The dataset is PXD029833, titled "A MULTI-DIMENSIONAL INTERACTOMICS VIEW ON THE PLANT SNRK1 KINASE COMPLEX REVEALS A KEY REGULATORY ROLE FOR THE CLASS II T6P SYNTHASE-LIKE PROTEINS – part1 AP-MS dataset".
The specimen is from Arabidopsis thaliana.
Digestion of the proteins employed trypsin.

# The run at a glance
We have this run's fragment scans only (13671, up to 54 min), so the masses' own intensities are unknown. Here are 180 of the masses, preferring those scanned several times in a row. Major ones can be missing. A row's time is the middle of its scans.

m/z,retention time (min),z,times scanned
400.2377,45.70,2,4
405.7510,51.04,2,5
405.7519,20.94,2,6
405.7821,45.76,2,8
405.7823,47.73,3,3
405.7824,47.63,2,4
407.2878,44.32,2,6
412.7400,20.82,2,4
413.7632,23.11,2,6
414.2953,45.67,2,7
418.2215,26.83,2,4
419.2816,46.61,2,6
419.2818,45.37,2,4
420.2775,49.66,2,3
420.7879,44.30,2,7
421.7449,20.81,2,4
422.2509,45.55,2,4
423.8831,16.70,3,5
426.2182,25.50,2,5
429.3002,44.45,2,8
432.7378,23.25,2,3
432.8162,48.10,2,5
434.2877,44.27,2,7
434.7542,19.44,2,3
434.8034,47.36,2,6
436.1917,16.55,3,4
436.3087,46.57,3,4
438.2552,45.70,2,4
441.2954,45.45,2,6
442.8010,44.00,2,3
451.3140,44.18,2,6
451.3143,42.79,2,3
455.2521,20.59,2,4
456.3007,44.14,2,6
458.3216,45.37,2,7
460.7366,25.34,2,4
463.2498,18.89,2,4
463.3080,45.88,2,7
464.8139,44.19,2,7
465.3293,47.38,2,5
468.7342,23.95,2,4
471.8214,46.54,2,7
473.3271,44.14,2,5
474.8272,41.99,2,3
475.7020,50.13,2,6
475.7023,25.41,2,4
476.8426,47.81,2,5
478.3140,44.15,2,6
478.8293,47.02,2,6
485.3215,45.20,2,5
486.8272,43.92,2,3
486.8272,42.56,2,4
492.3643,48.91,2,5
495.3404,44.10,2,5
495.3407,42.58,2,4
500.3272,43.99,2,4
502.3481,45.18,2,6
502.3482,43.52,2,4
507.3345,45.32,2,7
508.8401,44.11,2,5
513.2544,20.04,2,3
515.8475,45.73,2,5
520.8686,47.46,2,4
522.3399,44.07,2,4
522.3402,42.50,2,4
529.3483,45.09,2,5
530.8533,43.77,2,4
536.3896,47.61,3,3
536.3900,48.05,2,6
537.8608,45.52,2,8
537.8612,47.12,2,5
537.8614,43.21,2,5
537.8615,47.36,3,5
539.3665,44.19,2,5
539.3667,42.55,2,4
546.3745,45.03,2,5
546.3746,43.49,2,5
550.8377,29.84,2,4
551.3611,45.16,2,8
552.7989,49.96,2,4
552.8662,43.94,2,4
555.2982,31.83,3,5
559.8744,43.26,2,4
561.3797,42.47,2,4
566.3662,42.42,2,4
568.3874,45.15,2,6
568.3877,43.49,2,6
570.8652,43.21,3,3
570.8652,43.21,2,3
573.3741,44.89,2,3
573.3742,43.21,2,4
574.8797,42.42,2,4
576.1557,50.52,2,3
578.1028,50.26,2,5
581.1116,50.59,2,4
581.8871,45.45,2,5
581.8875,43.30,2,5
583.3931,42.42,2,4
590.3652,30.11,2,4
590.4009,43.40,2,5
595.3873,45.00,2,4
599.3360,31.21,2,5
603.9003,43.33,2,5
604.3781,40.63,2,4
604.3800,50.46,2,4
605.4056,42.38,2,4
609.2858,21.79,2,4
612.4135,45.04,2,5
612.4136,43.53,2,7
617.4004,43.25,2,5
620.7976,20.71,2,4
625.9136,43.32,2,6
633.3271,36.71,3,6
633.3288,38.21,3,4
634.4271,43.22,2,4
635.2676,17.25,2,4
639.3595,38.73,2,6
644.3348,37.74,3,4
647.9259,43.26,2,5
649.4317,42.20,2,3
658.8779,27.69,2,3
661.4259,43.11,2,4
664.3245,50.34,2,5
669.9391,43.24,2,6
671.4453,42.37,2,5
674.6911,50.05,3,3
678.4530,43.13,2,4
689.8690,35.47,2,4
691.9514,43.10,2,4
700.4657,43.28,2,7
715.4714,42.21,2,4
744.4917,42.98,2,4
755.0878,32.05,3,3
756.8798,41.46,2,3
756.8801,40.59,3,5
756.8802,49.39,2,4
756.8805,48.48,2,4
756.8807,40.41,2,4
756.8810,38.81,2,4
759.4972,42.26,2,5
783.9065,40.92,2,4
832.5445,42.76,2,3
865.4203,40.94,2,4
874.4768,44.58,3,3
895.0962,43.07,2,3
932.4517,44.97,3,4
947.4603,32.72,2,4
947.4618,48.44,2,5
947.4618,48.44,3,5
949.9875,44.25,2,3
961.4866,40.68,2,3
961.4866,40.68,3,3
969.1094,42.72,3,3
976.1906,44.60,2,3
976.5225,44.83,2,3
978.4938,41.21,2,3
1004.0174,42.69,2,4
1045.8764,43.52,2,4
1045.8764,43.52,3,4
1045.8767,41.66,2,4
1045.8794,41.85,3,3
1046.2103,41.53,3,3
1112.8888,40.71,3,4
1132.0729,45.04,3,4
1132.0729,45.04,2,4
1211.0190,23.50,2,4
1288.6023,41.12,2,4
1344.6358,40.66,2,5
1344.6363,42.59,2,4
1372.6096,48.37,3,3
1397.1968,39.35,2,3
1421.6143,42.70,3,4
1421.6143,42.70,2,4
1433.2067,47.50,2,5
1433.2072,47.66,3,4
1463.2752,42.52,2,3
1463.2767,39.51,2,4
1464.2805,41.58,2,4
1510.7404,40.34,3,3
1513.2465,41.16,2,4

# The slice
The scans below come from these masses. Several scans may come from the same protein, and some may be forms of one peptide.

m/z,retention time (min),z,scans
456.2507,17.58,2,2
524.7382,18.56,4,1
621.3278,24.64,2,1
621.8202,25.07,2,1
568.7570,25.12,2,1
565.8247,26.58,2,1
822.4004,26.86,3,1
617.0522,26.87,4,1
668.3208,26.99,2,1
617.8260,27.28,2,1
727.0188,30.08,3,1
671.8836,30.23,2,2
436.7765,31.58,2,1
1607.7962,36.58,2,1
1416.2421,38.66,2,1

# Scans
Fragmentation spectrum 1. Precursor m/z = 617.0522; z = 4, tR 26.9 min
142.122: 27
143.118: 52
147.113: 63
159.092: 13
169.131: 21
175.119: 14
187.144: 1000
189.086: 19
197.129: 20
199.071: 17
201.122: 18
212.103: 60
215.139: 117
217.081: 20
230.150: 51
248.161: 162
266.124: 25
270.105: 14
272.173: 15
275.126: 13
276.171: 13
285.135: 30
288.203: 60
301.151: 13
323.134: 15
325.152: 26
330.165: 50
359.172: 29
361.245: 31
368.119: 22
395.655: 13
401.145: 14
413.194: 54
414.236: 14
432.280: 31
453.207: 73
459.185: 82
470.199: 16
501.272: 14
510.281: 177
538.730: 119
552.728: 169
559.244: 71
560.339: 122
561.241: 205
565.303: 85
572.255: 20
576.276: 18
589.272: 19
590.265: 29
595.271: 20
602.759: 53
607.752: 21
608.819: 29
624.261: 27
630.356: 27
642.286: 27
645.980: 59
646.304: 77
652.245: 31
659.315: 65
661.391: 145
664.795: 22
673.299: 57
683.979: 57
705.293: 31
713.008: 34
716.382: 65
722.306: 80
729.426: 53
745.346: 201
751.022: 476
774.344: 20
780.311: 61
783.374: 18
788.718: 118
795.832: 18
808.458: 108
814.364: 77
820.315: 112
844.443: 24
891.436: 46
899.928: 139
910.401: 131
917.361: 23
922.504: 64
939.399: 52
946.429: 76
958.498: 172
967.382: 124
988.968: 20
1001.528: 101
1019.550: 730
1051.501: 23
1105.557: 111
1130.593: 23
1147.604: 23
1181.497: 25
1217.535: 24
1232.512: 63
Plausible peptides:
1. TLDTVHHDDFHQPNFTGAAITK, almost certain
From: Phospholipase D alpha 1 (PLDALPHA1, Q38882)
Peaks accounted for: {"147.113": "y1 +K", "248.161": "y2 +T", "361.245": "y3 +I", "432.280": "y4 +A", "560.339": "y6 +GA", "661.391": "y7 +T", "808.458": "y8 +F", "922.504": "y9 +N", "1019.550": "y10 +P", "510.281": "y10^2", "1147.604": "y11 +Q", "716.382": "y13^2 +FH", "899.928": "y16^2 +HDD", "645.980": "y17^3 +H", "751.022": "y20^3 +DTV", "788.718": "y21^3 +L", "215.139": "b2 +TL", "330.165": "b3 +D", "230.150": "y2-H2O", "1001.528": "y10-H2O", "501.272": "y10-H2O^2", "1130.593": "y11-NH3", "565.303": "y11-H2O^2", "197.129": "b2-H2O", "187.144": "a2", "189.086": "internal-DT-CO", "199.071": "internal-DT-H2O", "201.122": "internal-TV", "212.103": "internal-PN", "217.081": "internal-DT", "266.124": "internal-HQ", "275.126": "internal-HH", "285.135": "internal-FH", "301.151": "internal-TGAA", "359.172": "internal-PNF", "368.119": "internal-HDD", "413.194": "internal-FHQ", "453.207": "internal-DTVH"}

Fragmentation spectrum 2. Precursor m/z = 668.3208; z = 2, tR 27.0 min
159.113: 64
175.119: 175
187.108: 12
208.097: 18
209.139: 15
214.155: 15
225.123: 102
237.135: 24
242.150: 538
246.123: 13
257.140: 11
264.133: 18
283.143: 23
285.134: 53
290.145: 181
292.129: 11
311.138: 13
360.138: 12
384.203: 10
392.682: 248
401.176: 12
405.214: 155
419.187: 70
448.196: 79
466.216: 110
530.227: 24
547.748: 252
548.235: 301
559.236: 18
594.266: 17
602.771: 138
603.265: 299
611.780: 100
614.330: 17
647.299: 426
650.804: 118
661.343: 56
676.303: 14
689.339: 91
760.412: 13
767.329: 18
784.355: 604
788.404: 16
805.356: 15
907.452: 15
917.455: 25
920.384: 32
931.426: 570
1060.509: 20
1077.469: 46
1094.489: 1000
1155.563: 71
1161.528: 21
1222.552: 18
Plausible peptides:
1. LQYFHVEEDR, almost certain
From: Phospholipase D alpha 1 (PLDALPHA1, Q38882)
Peaks accounted for: {"175.119": "y1 +R", "290.145": "y2 +D", "419.187": "y3 +E", "548.235": "y4 +E", "647.299": "y5 +V", "784.355": "y6 +H", "392.682": "y6^2", "931.426": "y7 +F", "466.216": "y7^2", "1094.489": "y8 +Y", "547.748": "y8^2", "1222.552": "y9 +Q", "611.780": "y9^2", "242.150": "b2 +LQ", "405.214": "b3 +Y", "689.339": "b5 +FH", "788.404": "b6 +V", "917.455": "b7 +E", "1161.528": "b9 +ED", "401.176": "y3-H2O", "530.227": "y4-H2O", "767.329": "y6-NH3", "1077.469": "y8-NH3", "602.771": "y9-H2O^2", "603.265": "y9-NH3^2", "225.123": "b2-NH3", "214.155": "a2", "661.343": "a5", "760.412": "a6", "209.139": "internal-HV-CO", "237.135": "internal-HV", "257.140": "internal-FH-CO", "264.133": "internal-QY-CO", "283.143": "internal-YF-CO", "285.134": "internal-FH", "292.129": "internal-QY", "311.138": "internal-YF", "384.203": "internal-FHV", "448.196": "internal-YFH"}

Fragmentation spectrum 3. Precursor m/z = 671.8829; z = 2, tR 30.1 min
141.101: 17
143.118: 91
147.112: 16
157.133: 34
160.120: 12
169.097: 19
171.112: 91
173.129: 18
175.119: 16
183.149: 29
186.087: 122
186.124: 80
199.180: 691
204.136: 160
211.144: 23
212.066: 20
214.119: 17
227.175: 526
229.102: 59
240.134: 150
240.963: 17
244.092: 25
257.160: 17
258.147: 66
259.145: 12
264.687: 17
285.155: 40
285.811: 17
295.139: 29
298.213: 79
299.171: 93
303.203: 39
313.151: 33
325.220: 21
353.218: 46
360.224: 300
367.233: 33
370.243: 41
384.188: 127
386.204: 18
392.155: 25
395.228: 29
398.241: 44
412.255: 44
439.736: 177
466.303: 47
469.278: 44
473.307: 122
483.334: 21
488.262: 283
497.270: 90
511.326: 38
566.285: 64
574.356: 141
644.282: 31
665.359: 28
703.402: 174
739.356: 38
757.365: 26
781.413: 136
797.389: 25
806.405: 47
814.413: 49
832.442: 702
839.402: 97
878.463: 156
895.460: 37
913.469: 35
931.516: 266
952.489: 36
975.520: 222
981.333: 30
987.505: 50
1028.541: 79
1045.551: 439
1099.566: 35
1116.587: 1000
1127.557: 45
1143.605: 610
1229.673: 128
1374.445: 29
Plausible peptides:
1. ILANVEETIGVGK, almost certain
From: Phospholipase D alpha 1 (PLDALPHA1, Q38882) (or a close relative)
Peaks accounted for: {"147.112": "y1 +K", "204.136": "y2 +G", "303.203": "y3 +V", "360.224": "y4 +G", "473.307": "y5 +I", "574.356": "y6 +T", "703.402": "y7 +E", "832.442": "y8 +E", "931.516": "y9 +V", "1045.551": "y10 +N", "1116.587": "y11 +A", "1229.673": "y12 +L", "227.175": "b2 +IL", "298.213": "b3 +A", "412.255": "b4 +N", "511.326": "b5 +V", "186.124": "y2-H2O", "1099.566": "y11-NH3", "395.228": "b4-NH3", "199.180": "a2", "186.087": "internal-AN", "214.119": "internal-NV", "285.155": "internal-ANV", "299.171": "internal-LAN", "398.241": "internal-LANV"}
Further peaks fit a co-eluting peptide: AVSLPSQALPAPPPGHMAIR/3 at m/z 670.70, with b2 171.112, y1 175.119, b3 258.147, y7 781.413, y8 878.463, y9 975.520, y11 1143.605

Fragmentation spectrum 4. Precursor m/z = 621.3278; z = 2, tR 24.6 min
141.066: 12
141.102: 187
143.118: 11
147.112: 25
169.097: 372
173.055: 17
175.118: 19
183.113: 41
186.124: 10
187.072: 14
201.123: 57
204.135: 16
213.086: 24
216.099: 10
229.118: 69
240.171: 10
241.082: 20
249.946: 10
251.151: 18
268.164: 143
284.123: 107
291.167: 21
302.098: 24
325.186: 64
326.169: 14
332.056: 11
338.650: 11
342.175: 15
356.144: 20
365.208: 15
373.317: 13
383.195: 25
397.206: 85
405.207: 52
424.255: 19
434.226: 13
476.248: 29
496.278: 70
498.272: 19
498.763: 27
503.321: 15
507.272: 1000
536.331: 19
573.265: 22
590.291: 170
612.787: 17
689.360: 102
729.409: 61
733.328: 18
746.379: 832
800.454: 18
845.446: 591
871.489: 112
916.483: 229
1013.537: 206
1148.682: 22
Plausible peptides:
1. LDPAVGVNANSGK, almost certain
From: Cyclin-like protein (At1g70620, F4I6U7)
Peaks accounted for: {"147.112": "y1 +K", "204.135": "y2 +G", "291.167": "y3 +S", "405.207": "y4 +N", "476.248": "y5 +A", "590.291": "y6 +N", "689.360": "y7 +V", "746.379": "y8 +G", "845.446": "y9 +V", "916.483": "y10 +A", "1013.537": "y11 +P", "507.272": "y11^2", "229.118": "b2 +LD", "326.169": "b3 +P", "397.206": "b4 +A", "496.278": "b5 +V", "186.124": "y2-H2O", "573.265": "y6-NH3", "498.272": "y11-H2O^2", "498.763": "y11-NH3^2", "201.123": "a2", "141.102": "internal-PA-CO", "169.097": "internal-PA", "213.086": "internal-DP", "268.164": "internal-PAV", "284.123": "internal-DPA", "325.186": "internal-PAVG", "342.175": "internal-GVNA", "383.195": "internal-DPAV", "424.255": "internal-PAVGV"}

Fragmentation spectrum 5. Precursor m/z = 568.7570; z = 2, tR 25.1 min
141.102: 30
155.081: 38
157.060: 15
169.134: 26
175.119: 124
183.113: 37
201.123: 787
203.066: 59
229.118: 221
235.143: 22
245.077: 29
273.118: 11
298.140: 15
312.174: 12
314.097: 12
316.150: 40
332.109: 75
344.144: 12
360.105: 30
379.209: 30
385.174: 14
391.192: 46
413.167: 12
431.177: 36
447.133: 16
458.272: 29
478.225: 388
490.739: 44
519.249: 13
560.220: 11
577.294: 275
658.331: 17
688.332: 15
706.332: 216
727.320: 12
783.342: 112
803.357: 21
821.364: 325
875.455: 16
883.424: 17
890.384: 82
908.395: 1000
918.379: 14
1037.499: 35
Plausible peptides:
1. DLSDEVSTDR, almost certain
From: Cyclin-like protein (At1g70620, F4I6U7)
Peaks accounted for: {"175.119": "y1 +R", "391.192": "y3 +TD", "478.225": "y4 +S", "577.294": "y5 +V", "706.332": "y6 +E", "821.364": "y7 +D", "908.395": "y8 +S", "229.118": "b2 +DL", "316.150": "b3 +S", "431.177": "b4 +D", "560.220": "b5 +E", "273.118": "y2-NH3", "688.332": "y6-H2O", "803.357": "y7-H2O", "890.384": "y8-H2O", "298.140": "b3-H2O", "413.167": "b4-H2O", "201.123": "a2", "203.066": "internal-SD", "245.077": "internal-DE", "314.097": "internal-SDE-H2O", "332.109": "internal-SDE", "344.144": "internal-DEV"}

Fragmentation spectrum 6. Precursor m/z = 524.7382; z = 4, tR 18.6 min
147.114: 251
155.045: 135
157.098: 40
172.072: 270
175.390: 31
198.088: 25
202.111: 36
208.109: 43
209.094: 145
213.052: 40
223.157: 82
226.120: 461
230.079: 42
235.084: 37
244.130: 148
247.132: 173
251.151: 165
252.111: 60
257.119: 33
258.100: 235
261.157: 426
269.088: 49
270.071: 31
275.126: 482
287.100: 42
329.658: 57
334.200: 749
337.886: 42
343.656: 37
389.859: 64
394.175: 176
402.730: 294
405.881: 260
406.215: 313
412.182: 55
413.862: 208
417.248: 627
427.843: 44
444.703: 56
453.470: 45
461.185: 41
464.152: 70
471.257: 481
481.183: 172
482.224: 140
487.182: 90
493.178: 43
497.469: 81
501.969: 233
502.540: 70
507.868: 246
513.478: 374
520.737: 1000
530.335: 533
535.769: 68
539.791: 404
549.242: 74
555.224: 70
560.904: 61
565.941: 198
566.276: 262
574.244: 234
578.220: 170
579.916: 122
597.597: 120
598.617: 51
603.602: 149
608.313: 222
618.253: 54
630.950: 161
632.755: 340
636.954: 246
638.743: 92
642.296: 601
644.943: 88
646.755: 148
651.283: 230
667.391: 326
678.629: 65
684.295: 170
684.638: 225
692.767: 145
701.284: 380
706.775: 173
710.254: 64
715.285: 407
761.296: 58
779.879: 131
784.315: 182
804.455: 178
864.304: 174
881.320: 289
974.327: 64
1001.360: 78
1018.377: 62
Plausible peptides:
1. GNDNHNNDHHHHHLGVNK, almost certain
From: VQ domain-containing protein (At5g46780, A0A178UU33)
Peaks accounted for: {"147.114": "y1 +K", "261.157": "y2 +N", "417.248": "y4 +GV", "530.335": "y5 +L", "667.391": "y6 +H", "334.200": "y6^2", "804.455": "y7 +H", "402.730": "y7^2", "471.257": "y8^2 +H", "539.791": "y9^2 +H", "608.313": "y10^2 +H", "405.881": "y10^3", "779.879": "y13^2 +NND", "565.941": "y14^3 +H", "642.296": "y16^3 +DN", "172.072": "b2 +GN", "287.100": "b3 +D", "881.320": "b8", "1018.377": "b9 +H", "578.220": "b10^2 +H", "646.755": "b11^2 +H", "715.285": "b12^2 +H", "244.130": "y2-NH3", "155.045": "b2-NH3", "269.088": "b3-H2O", "270.071": "b3-NH3", "864.304": "b8-NH3", "1001.360": "b9-NH3", "706.775": "b12-NH3^2", "157.098": "internal-GV", "223.157": "internal-HL-CO", "230.079": "internal-ND", "247.132": "internal-HH-CO", "251.151": "internal-HL", "252.111": "internal-NH", "275.126": "internal-HH", "481.183": "internal-NDNH", "406.215": "y10^3+i", "566.276": "y14^3+i"}

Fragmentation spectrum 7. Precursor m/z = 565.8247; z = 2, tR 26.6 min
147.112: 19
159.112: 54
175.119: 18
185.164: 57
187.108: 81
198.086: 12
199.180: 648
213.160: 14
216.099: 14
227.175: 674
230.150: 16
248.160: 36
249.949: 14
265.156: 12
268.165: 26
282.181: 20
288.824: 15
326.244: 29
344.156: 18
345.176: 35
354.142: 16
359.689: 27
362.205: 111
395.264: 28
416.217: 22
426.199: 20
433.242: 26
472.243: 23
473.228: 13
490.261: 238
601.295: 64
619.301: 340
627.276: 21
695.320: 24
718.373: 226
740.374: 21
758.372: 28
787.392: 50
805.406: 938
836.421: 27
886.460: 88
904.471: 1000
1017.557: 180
Plausible peptides:
1. ILVSVEGANTK, almost certain
From: Cyclin-like protein (At1g70620, F4I6U7)
Peaks accounted for: {"147.112": "y1 +K", "248.160": "y2 +T", "362.205": "y3 +N", "433.242": "y4 +A", "490.261": "y5 +G", "619.301": "y6 +E", "718.373": "y7 +V", "359.689": "y7^2", "805.406": "y8 +S", "904.471": "y9 +V", "1017.557": "y10 +L", "227.175": "b2 +IL", "326.244": "b3 +V", "230.150": "y2-H2O", "345.176": "y3-NH3", "416.217": "y4-NH3", "601.295": "y6-H2O", "787.392": "y8-H2O", "886.460": "y9-H2O", "395.264": "b4-H2O", "199.180": "a2", "159.112": "internal-VS-CO", "185.164": "internal-LV-CO", "187.108": "internal-VS", "198.086": "internal-NT-H2O", "213.160": "internal-LV", "216.099": "internal-NT", "344.156": "internal-GANT"}

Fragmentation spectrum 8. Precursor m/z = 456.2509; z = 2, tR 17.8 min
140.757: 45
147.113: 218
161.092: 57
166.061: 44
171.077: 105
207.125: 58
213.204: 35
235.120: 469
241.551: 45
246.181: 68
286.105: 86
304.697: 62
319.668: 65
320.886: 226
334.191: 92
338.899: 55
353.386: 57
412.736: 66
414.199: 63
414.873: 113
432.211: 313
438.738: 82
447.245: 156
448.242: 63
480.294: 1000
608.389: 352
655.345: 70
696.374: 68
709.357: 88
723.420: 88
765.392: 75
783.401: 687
Plausible peptides:
1. KSTDPHVK, almost certain
From: Cyclin-like protein (At1g70620, F4I6U7)
Peaks accounted for: {"147.113": "y1 +K", "246.181": "y2 +V", "480.294": "y4 +PH", "696.374": "y6 +TD", "783.401": "y7 +S", "432.211": "b4", "765.392": "b7 +PHV", "414.199": "b4-H2O", "447.245": "prec-H2O^2", "207.125": "internal-PH-CO", "235.120": "internal-PH", "334.191": "internal-PHV"}

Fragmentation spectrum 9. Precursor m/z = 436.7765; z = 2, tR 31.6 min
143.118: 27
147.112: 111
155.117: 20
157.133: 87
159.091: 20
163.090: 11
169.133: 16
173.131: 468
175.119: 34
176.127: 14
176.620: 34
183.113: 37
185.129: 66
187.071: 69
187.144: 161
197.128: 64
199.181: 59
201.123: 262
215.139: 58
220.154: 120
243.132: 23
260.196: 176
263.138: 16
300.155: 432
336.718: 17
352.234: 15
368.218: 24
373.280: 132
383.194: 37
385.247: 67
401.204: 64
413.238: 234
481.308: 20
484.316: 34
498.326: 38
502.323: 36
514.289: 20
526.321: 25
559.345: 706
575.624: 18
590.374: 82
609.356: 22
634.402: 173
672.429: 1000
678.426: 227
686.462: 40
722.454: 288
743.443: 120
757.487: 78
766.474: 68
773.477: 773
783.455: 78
Plausible peptides:
1. VTIGELLK, almost certain
From: Phospholipase D alpha 1 (PLDALPHA1, Q38882)
Peaks accounted for: {"147.112": "y1 +K", "260.196": "y2 +L", "373.280": "y3 +L", "502.323": "y4 +E", "559.345": "y5 +G", "672.429": "y6 +I", "336.718": "y6^2", "773.477": "y7 +T", "201.123": "b2 +VT", "484.316": "y4-H2O", "183.113": "b2-H2O", "173.131": "a2", "187.071": "internal-GE", "187.144": "internal-TI-CO", "197.128": "internal-TI-H2O", "215.139": "internal-TI", "243.132": "internal-EL", "300.155": "internal-IGE", "401.204": "internal-TIGE", "413.238": "internal-IGEL"}

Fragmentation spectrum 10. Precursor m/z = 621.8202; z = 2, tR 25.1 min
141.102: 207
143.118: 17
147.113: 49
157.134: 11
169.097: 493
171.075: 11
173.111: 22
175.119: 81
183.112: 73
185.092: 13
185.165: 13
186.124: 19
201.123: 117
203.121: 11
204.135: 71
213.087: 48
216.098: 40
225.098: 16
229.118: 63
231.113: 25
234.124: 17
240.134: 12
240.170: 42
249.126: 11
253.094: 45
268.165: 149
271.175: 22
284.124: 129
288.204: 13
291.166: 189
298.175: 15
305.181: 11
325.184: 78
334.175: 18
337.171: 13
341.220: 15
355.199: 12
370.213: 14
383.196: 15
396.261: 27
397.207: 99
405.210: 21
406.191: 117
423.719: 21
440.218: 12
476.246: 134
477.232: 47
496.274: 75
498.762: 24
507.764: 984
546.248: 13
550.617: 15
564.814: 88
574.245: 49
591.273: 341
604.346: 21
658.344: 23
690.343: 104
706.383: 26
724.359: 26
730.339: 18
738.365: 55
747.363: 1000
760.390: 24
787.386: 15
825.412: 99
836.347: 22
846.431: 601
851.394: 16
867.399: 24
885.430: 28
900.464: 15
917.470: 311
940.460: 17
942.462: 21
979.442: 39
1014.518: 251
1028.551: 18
Relative to scan 4, this peptide measures about 0.98 Da heavier. Shared peaks include scan 4's b2, b4, b5, y1, y2 and y3. Shifted by that mass: scan 4's y4 to 406.191, y5 to 477.232, y6 to 591.273, y7 to 690.343, y8 to 747.363.
Plausible peptides:
1. LDPAVGVNAN[Deamidated]SGK, more likely than not
2. LDPAVGVN[Deamidated]ANSGK, less likely
The fragments leave the site open.
From: Cyclin-like protein (At1g70620, F4I6U7)
Fragments explained for the leading candidate: {"147.113": "y1 +K", "204.135": "y2 +G", "291.166": "y3 +S", "406.191": "y4 +N[Deamidated]", "477.232": "y5 +A", "591.273": "y6 +N", "690.343": "y7 +V", "747.363": "y8 +G", "846.431": "y9 +V", "423.719": "y9^2", "917.470": "y10 +A", "1014.518": "y11 +P", "507.764": "y11^2", "229.118": "b2 +LD", "397.207": "b4 +PA", "496.274": "b5 +V", "186.124": "y2-H2O", "574.245": "y6-NH3", "730.339": "y8-NH3", "498.762": "y11-H2O^2", "201.123": "a2", "298.175": "a3", "141.102": "internal-PA-CO", "169.097": "internal-PA", "185.092": "internal-DP-CO", "213.087": "internal-DP", "268.165": "internal-PAV", "284.124": "internal-DPA"}

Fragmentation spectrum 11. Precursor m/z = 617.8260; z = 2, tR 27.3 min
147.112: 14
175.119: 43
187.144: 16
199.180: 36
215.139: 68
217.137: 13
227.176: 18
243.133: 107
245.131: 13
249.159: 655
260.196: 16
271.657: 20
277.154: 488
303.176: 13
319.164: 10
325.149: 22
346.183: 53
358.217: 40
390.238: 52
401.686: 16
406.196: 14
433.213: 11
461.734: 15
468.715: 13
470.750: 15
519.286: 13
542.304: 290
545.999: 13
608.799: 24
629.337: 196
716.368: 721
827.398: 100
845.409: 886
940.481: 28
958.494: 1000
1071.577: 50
Plausible peptides:
1. YLIESSPVGNR, almost certain
From: VQ domain-containing protein (At5g46780, A0A178UU33)
Peaks accounted for: {"175.119": "y1 +R", "346.183": "y3 +GN", "542.304": "y5 +PV", "271.657": "y5^2", "629.337": "y6 +S", "716.368": "y7 +S", "845.409": "y8 +E", "958.494": "y9 +I", "1071.577": "y10 +L", "277.154": "b2 +YL", "390.238": "b3 +I", "519.286": "b4 +E", "827.398": "y8-H2O", "940.481": "y9-H2O", "470.750": "y9-H2O^2", "249.159": "a2", "199.180": "internal-LI-CO", "215.139": "internal-IE-CO", "227.176": "internal-LI", "243.133": "internal-IE"}

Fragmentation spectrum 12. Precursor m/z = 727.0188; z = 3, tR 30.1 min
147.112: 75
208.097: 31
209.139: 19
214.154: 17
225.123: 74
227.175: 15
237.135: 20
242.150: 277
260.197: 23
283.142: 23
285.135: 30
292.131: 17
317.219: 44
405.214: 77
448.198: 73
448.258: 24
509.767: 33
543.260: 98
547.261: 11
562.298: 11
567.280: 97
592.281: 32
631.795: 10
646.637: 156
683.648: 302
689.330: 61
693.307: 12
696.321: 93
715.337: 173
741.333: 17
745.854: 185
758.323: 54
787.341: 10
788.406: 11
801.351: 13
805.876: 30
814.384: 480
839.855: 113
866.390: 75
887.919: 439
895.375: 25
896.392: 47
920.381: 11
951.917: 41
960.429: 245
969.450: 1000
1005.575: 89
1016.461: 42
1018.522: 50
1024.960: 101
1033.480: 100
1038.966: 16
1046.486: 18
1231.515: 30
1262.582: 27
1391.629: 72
Against scan 2, this peptide measures about 843.41 Da heavier. Shared peaks include scan 2's b2, b3, b5 and b6. Moved by the same mass, divided by the ion's charge: scan 2's y1 to 1018.522 (y8 here), y3 to 1262.582 (y10 here), y4 to 1391.629 (y11 here), y6^2 to 814.384 (y13^2 here), y7^2 to 887.919 (y14^2 here).
Plausible peptides:
1. LQYFHVEEDRNWNMGIK, almost certain
From: Phospholipase D alpha 1 (PLDALPHA1, Q38882)
Peaks accounted for: {"147.112": "y1 +K", "260.197": "y2 +I", "317.219": "y3 +G", "448.258": "y4 +M", "562.298": "y5 +N", "1018.522": "y8 +RNW", "509.767": "y8^2", "567.280": "y9^2 +D", "1262.582": "y10 +E", "631.795": "y10^2", "1391.629": "y11 +E", "696.321": "y11^2", "745.854": "y12^2 +V", "814.384": "y13^2 +H", "887.919": "y14^2 +F", "592.281": "y14^3", "969.450": "y15^2 +Y", "646.637": "y15^3", "1033.480": "y16^2 +Q", "242.150": "b2 +LQ", "405.214": "b3 +Y", "689.330": "b5 +FH", "788.406": "b6 +V", "1046.486": "b8 +EE", "866.390": "b13^2", "960.429": "b15^2 +MG", "805.876": "y13-NH3^2", "1024.960": "y16-NH3^2", "225.123": "b2-NH3", "951.917": "b15-NH3^2", "214.154": "a2", "209.139": "internal-HV-CO", "237.135": "internal-HV", "285.135": "internal-FH", "292.131": "internal-QY", "448.198": "internal-YFH", "547.261": "internal-YFHV"}

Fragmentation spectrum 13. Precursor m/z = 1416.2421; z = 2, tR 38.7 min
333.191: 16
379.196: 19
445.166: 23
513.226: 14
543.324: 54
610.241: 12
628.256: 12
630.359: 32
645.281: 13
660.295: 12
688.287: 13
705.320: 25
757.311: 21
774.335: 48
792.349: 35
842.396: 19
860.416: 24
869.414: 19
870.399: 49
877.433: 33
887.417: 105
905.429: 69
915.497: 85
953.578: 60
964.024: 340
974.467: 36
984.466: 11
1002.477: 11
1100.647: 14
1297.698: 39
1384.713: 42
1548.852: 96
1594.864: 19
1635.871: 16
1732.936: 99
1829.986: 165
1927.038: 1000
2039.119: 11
Plausible peptides:
1. FLGGSNESLPPPSPGFFFPLLSPLWK, highly likely
From: VQ domain-containing protein (At5g46780, A0A178UU33)
Peaks accounted for: {"333.191": "y2 +WK", "543.324": "y4 +PL", "630.359": "y5 +S", "953.578": "y8 +PLL", "1100.647": "y9 +F", "1548.852": "y13", "1635.871": "y14 +S", "1732.936": "y15 +P", "1829.986": "y16 +P", "915.497": "y16^2", "1927.038": "y17 +P", "964.024": "y17^2", "705.320": "b7", "792.349": "b8 +S", "905.429": "b9 +L", "1002.477": "b10 +P", "688.287": "b7-NH3", "774.335": "b8-H2O", "887.417": "b9-H2O", "984.466": "b10-H2O", "877.433": "a9", "379.196": "internal-PPPS"}

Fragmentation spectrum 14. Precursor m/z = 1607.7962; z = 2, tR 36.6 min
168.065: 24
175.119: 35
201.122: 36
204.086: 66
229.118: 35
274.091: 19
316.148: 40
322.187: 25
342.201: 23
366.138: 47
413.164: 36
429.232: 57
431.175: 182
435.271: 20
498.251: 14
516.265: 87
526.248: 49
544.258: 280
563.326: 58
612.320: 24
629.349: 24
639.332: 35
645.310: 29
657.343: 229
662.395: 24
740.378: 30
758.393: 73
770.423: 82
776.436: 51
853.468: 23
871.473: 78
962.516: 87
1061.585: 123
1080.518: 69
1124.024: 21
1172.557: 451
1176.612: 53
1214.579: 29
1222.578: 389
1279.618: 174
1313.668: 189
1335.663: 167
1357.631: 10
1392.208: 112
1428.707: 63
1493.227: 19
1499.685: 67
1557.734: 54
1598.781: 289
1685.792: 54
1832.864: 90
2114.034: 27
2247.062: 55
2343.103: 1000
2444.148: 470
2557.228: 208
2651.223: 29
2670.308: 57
Plausible peptides:
1. DLSDIIITPSPVMFQEDHDVWNVQLFR, almost certain
From: Phospholipase D alpha 1 (PLDALPHA1, Q38882)
Peaks accounted for: {"175.119": "y1 +R", "322.187": "y2 +F", "435.271": "y3 +L", "563.326": "y4 +Q", "662.395": "y5 +V", "776.436": "y6 +N", "962.516": "y7 +W", "1061.585": "y8 +V", "1176.612": "y9 +D", "1313.668": "y10 +H", "1428.707": "y11 +D", "1557.734": "y12 +E", "1685.792": "y13 +Q", "1832.864": "y14 +F", "1080.518": "y17^2 +PVM", "2247.062": "y18 +S", "1124.024": "y18^2", "1172.557": "y19^2 +P", "1279.618": "y21^2 +IT", "229.118": "b2 +DL", "316.148": "b3 +S", "431.175": "b4 +D", "544.258": "b5 +I", "657.343": "b6 +I", "770.423": "b7 +I", "871.473": "b8 +T", "1214.579": "y20-NH3^2", "413.164": "b4-H2O", "526.248": "b5-H2O", "639.332": "b6-H2O", "853.468": "b8-H2O", "201.122": "a2", "516.265": "a5", "629.349": "a6", "1598.781": "prec-H2O^2", "342.201": "internal-DII", "429.232": "internal-LSDI"}

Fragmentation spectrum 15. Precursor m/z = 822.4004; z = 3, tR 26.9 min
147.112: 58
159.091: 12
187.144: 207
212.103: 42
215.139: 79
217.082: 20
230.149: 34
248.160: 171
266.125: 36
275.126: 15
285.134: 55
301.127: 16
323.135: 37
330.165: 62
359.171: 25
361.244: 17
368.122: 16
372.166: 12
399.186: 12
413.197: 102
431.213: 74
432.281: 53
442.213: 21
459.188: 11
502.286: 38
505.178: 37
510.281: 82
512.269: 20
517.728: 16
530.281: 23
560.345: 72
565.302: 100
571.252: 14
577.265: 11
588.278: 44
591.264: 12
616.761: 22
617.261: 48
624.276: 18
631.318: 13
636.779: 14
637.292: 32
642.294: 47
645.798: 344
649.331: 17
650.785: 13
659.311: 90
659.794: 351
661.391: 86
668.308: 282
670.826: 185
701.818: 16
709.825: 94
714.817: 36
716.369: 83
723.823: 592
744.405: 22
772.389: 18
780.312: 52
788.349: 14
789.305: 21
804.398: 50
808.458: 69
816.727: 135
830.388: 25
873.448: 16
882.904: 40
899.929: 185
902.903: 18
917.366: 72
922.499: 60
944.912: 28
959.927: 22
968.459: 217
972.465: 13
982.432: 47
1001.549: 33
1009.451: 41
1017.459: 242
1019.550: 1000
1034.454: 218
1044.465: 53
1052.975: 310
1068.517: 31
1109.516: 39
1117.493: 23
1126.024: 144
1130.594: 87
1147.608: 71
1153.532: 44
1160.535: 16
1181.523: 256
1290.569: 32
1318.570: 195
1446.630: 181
Same neutral mass as scan 1, at another charge and at about the same time. Shared peaks include scan 1's y7, y8, y9, y10, y10^2, y11, y13^2 and y16^2.
Plausible peptides:
1. TLDTVHHDDFHQPNFTGAAITK, almost certain
From: Phospholipase D alpha 1 (PLDALPHA1, Q38882)
Peaks accounted for: {"147.112": "y1 +K", "248.160": "y2 +T", "361.244": "y3 +I", "432.281": "y4 +A", "560.345": "y6 +GA", "661.391": "y7 +T", "808.458": "y8 +F", "922.499": "y9 +N", "1019.550": "y10 +P", "510.281": "y10^2", "1147.608": "y11 +Q", "716.369": "y13^2 +FH", "899.929": "y16^2 +HDD", "968.459": "y17^2 +H", "1068.517": "y19^2 +TV", "1126.024": "y20^2 +D", "215.139": "b2 +TL", "330.165": "b3 +D", "431.213": "b4 +T", "530.281": "b5 +V", "804.398": "b7 +HH", "1034.454": "b9 +DD", "517.728": "b9^2", "1181.523": "b10 +F", "591.264": "b10^2", "1318.570": "b11 +H", "659.794": "b11^2", "1446.630": "b12 +Q", "723.823": "b12^2", "902.903": "b15^2 +PNF", "1017.459": "b18^2 +TGA", "1052.975": "b19^2 +A", "1109.516": "b20^2 +I", "230.149": "y2-H2O", "1001.549": "y10-H2O", "565.302": "y11-H2O^2", "512.269": "b5-H2O", "649.331": "b6-H2O", "650.785": "b11-H2O^2", "714.817": "b12-H2O^2", "944.912": "b16-NH3^2", "1044.465": "b19-NH3^2", "187.144": "a2", "502.286": "a5", "1153.532": "a10", "816.727": "prec-NH3^3", "212.103": "internal-PN", "217.082": "internal-DT", "266.125": "internal-HQ", "275.126": "internal-HH", "285.134": "internal-FH", "359.171": "internal-PNF", "368.122": "internal-HDD", "505.178": "internal-HHDD", "588.278": "internal-PNFTGA"}

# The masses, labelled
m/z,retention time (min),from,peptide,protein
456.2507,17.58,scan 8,KSTDPHVK,Cyclin-like protein (F4I6U7)
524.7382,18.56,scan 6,GNDNHNNDHHHHHLGVNK,VQ domain-containing protein (A0A178UU33)
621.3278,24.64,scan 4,LDPAVGVNANSGK,Cyclin-like protein (F4I6U7)
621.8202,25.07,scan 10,LDPAVGVNAN[Deamidated]SGK (site uncertain),Cyclin-like protein (F4I6U7)
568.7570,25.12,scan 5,DLSDEVSTDR,Cyclin-like protein (F4I6U7)
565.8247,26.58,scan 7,ILVSVEGANTK,Cyclin-like protein (F4I6U7)
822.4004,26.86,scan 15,TLDTVHHDDFHQPNFTGAAITK,PLDALPHA1
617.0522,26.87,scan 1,TLDTVHHDDFHQPNFTGAAITK,PLDALPHA1
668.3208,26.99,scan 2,LQYFHVEEDR,PLDALPHA1
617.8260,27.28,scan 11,YLIESSPVGNR,VQ domain-containing protein (A0A178UU33)
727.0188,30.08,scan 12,LQYFHVEEDRNWNMGIK,PLDALPHA1
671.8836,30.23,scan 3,ILANVEETIGVGK,PLDALPHA1 (or a close relative)
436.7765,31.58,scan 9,VTIGELLK,PLDALPHA1
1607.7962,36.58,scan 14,DLSDIIITPSPVMFQEDHDVWNVQLFR,PLDALPHA1
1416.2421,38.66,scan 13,FLGGSNESLPPPSPGFFFPLLSPLWK,VQ domain-containing protein (A0A178UU33)

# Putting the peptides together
- Scans 1, 2, 3, 9, 12, 14 and 15: 6 peptides of Phospholipase D alpha 1 (PLDALPHA1, Q38882). These scans cover residues 33-45, 146-162, 252-259, 377-398 and 442-468 of its 810 residues. 1 of the peptides could also come from a close relative.
- Scans 4, 5, 7, 8 and 10: 4 peptides of Cyclin-like protein (At1g70620, F4I6U7). These scans cover residues 525-535, 603-615, 701-710 and 752-759 of its 957 residues.
- Scans 6, 11 and 13: 3 peptides of VQ domain-containing protein (At5g46780, A0A178UU33). These scans cover residues 8-25, 142-152 and 210-235 of its 237 residues.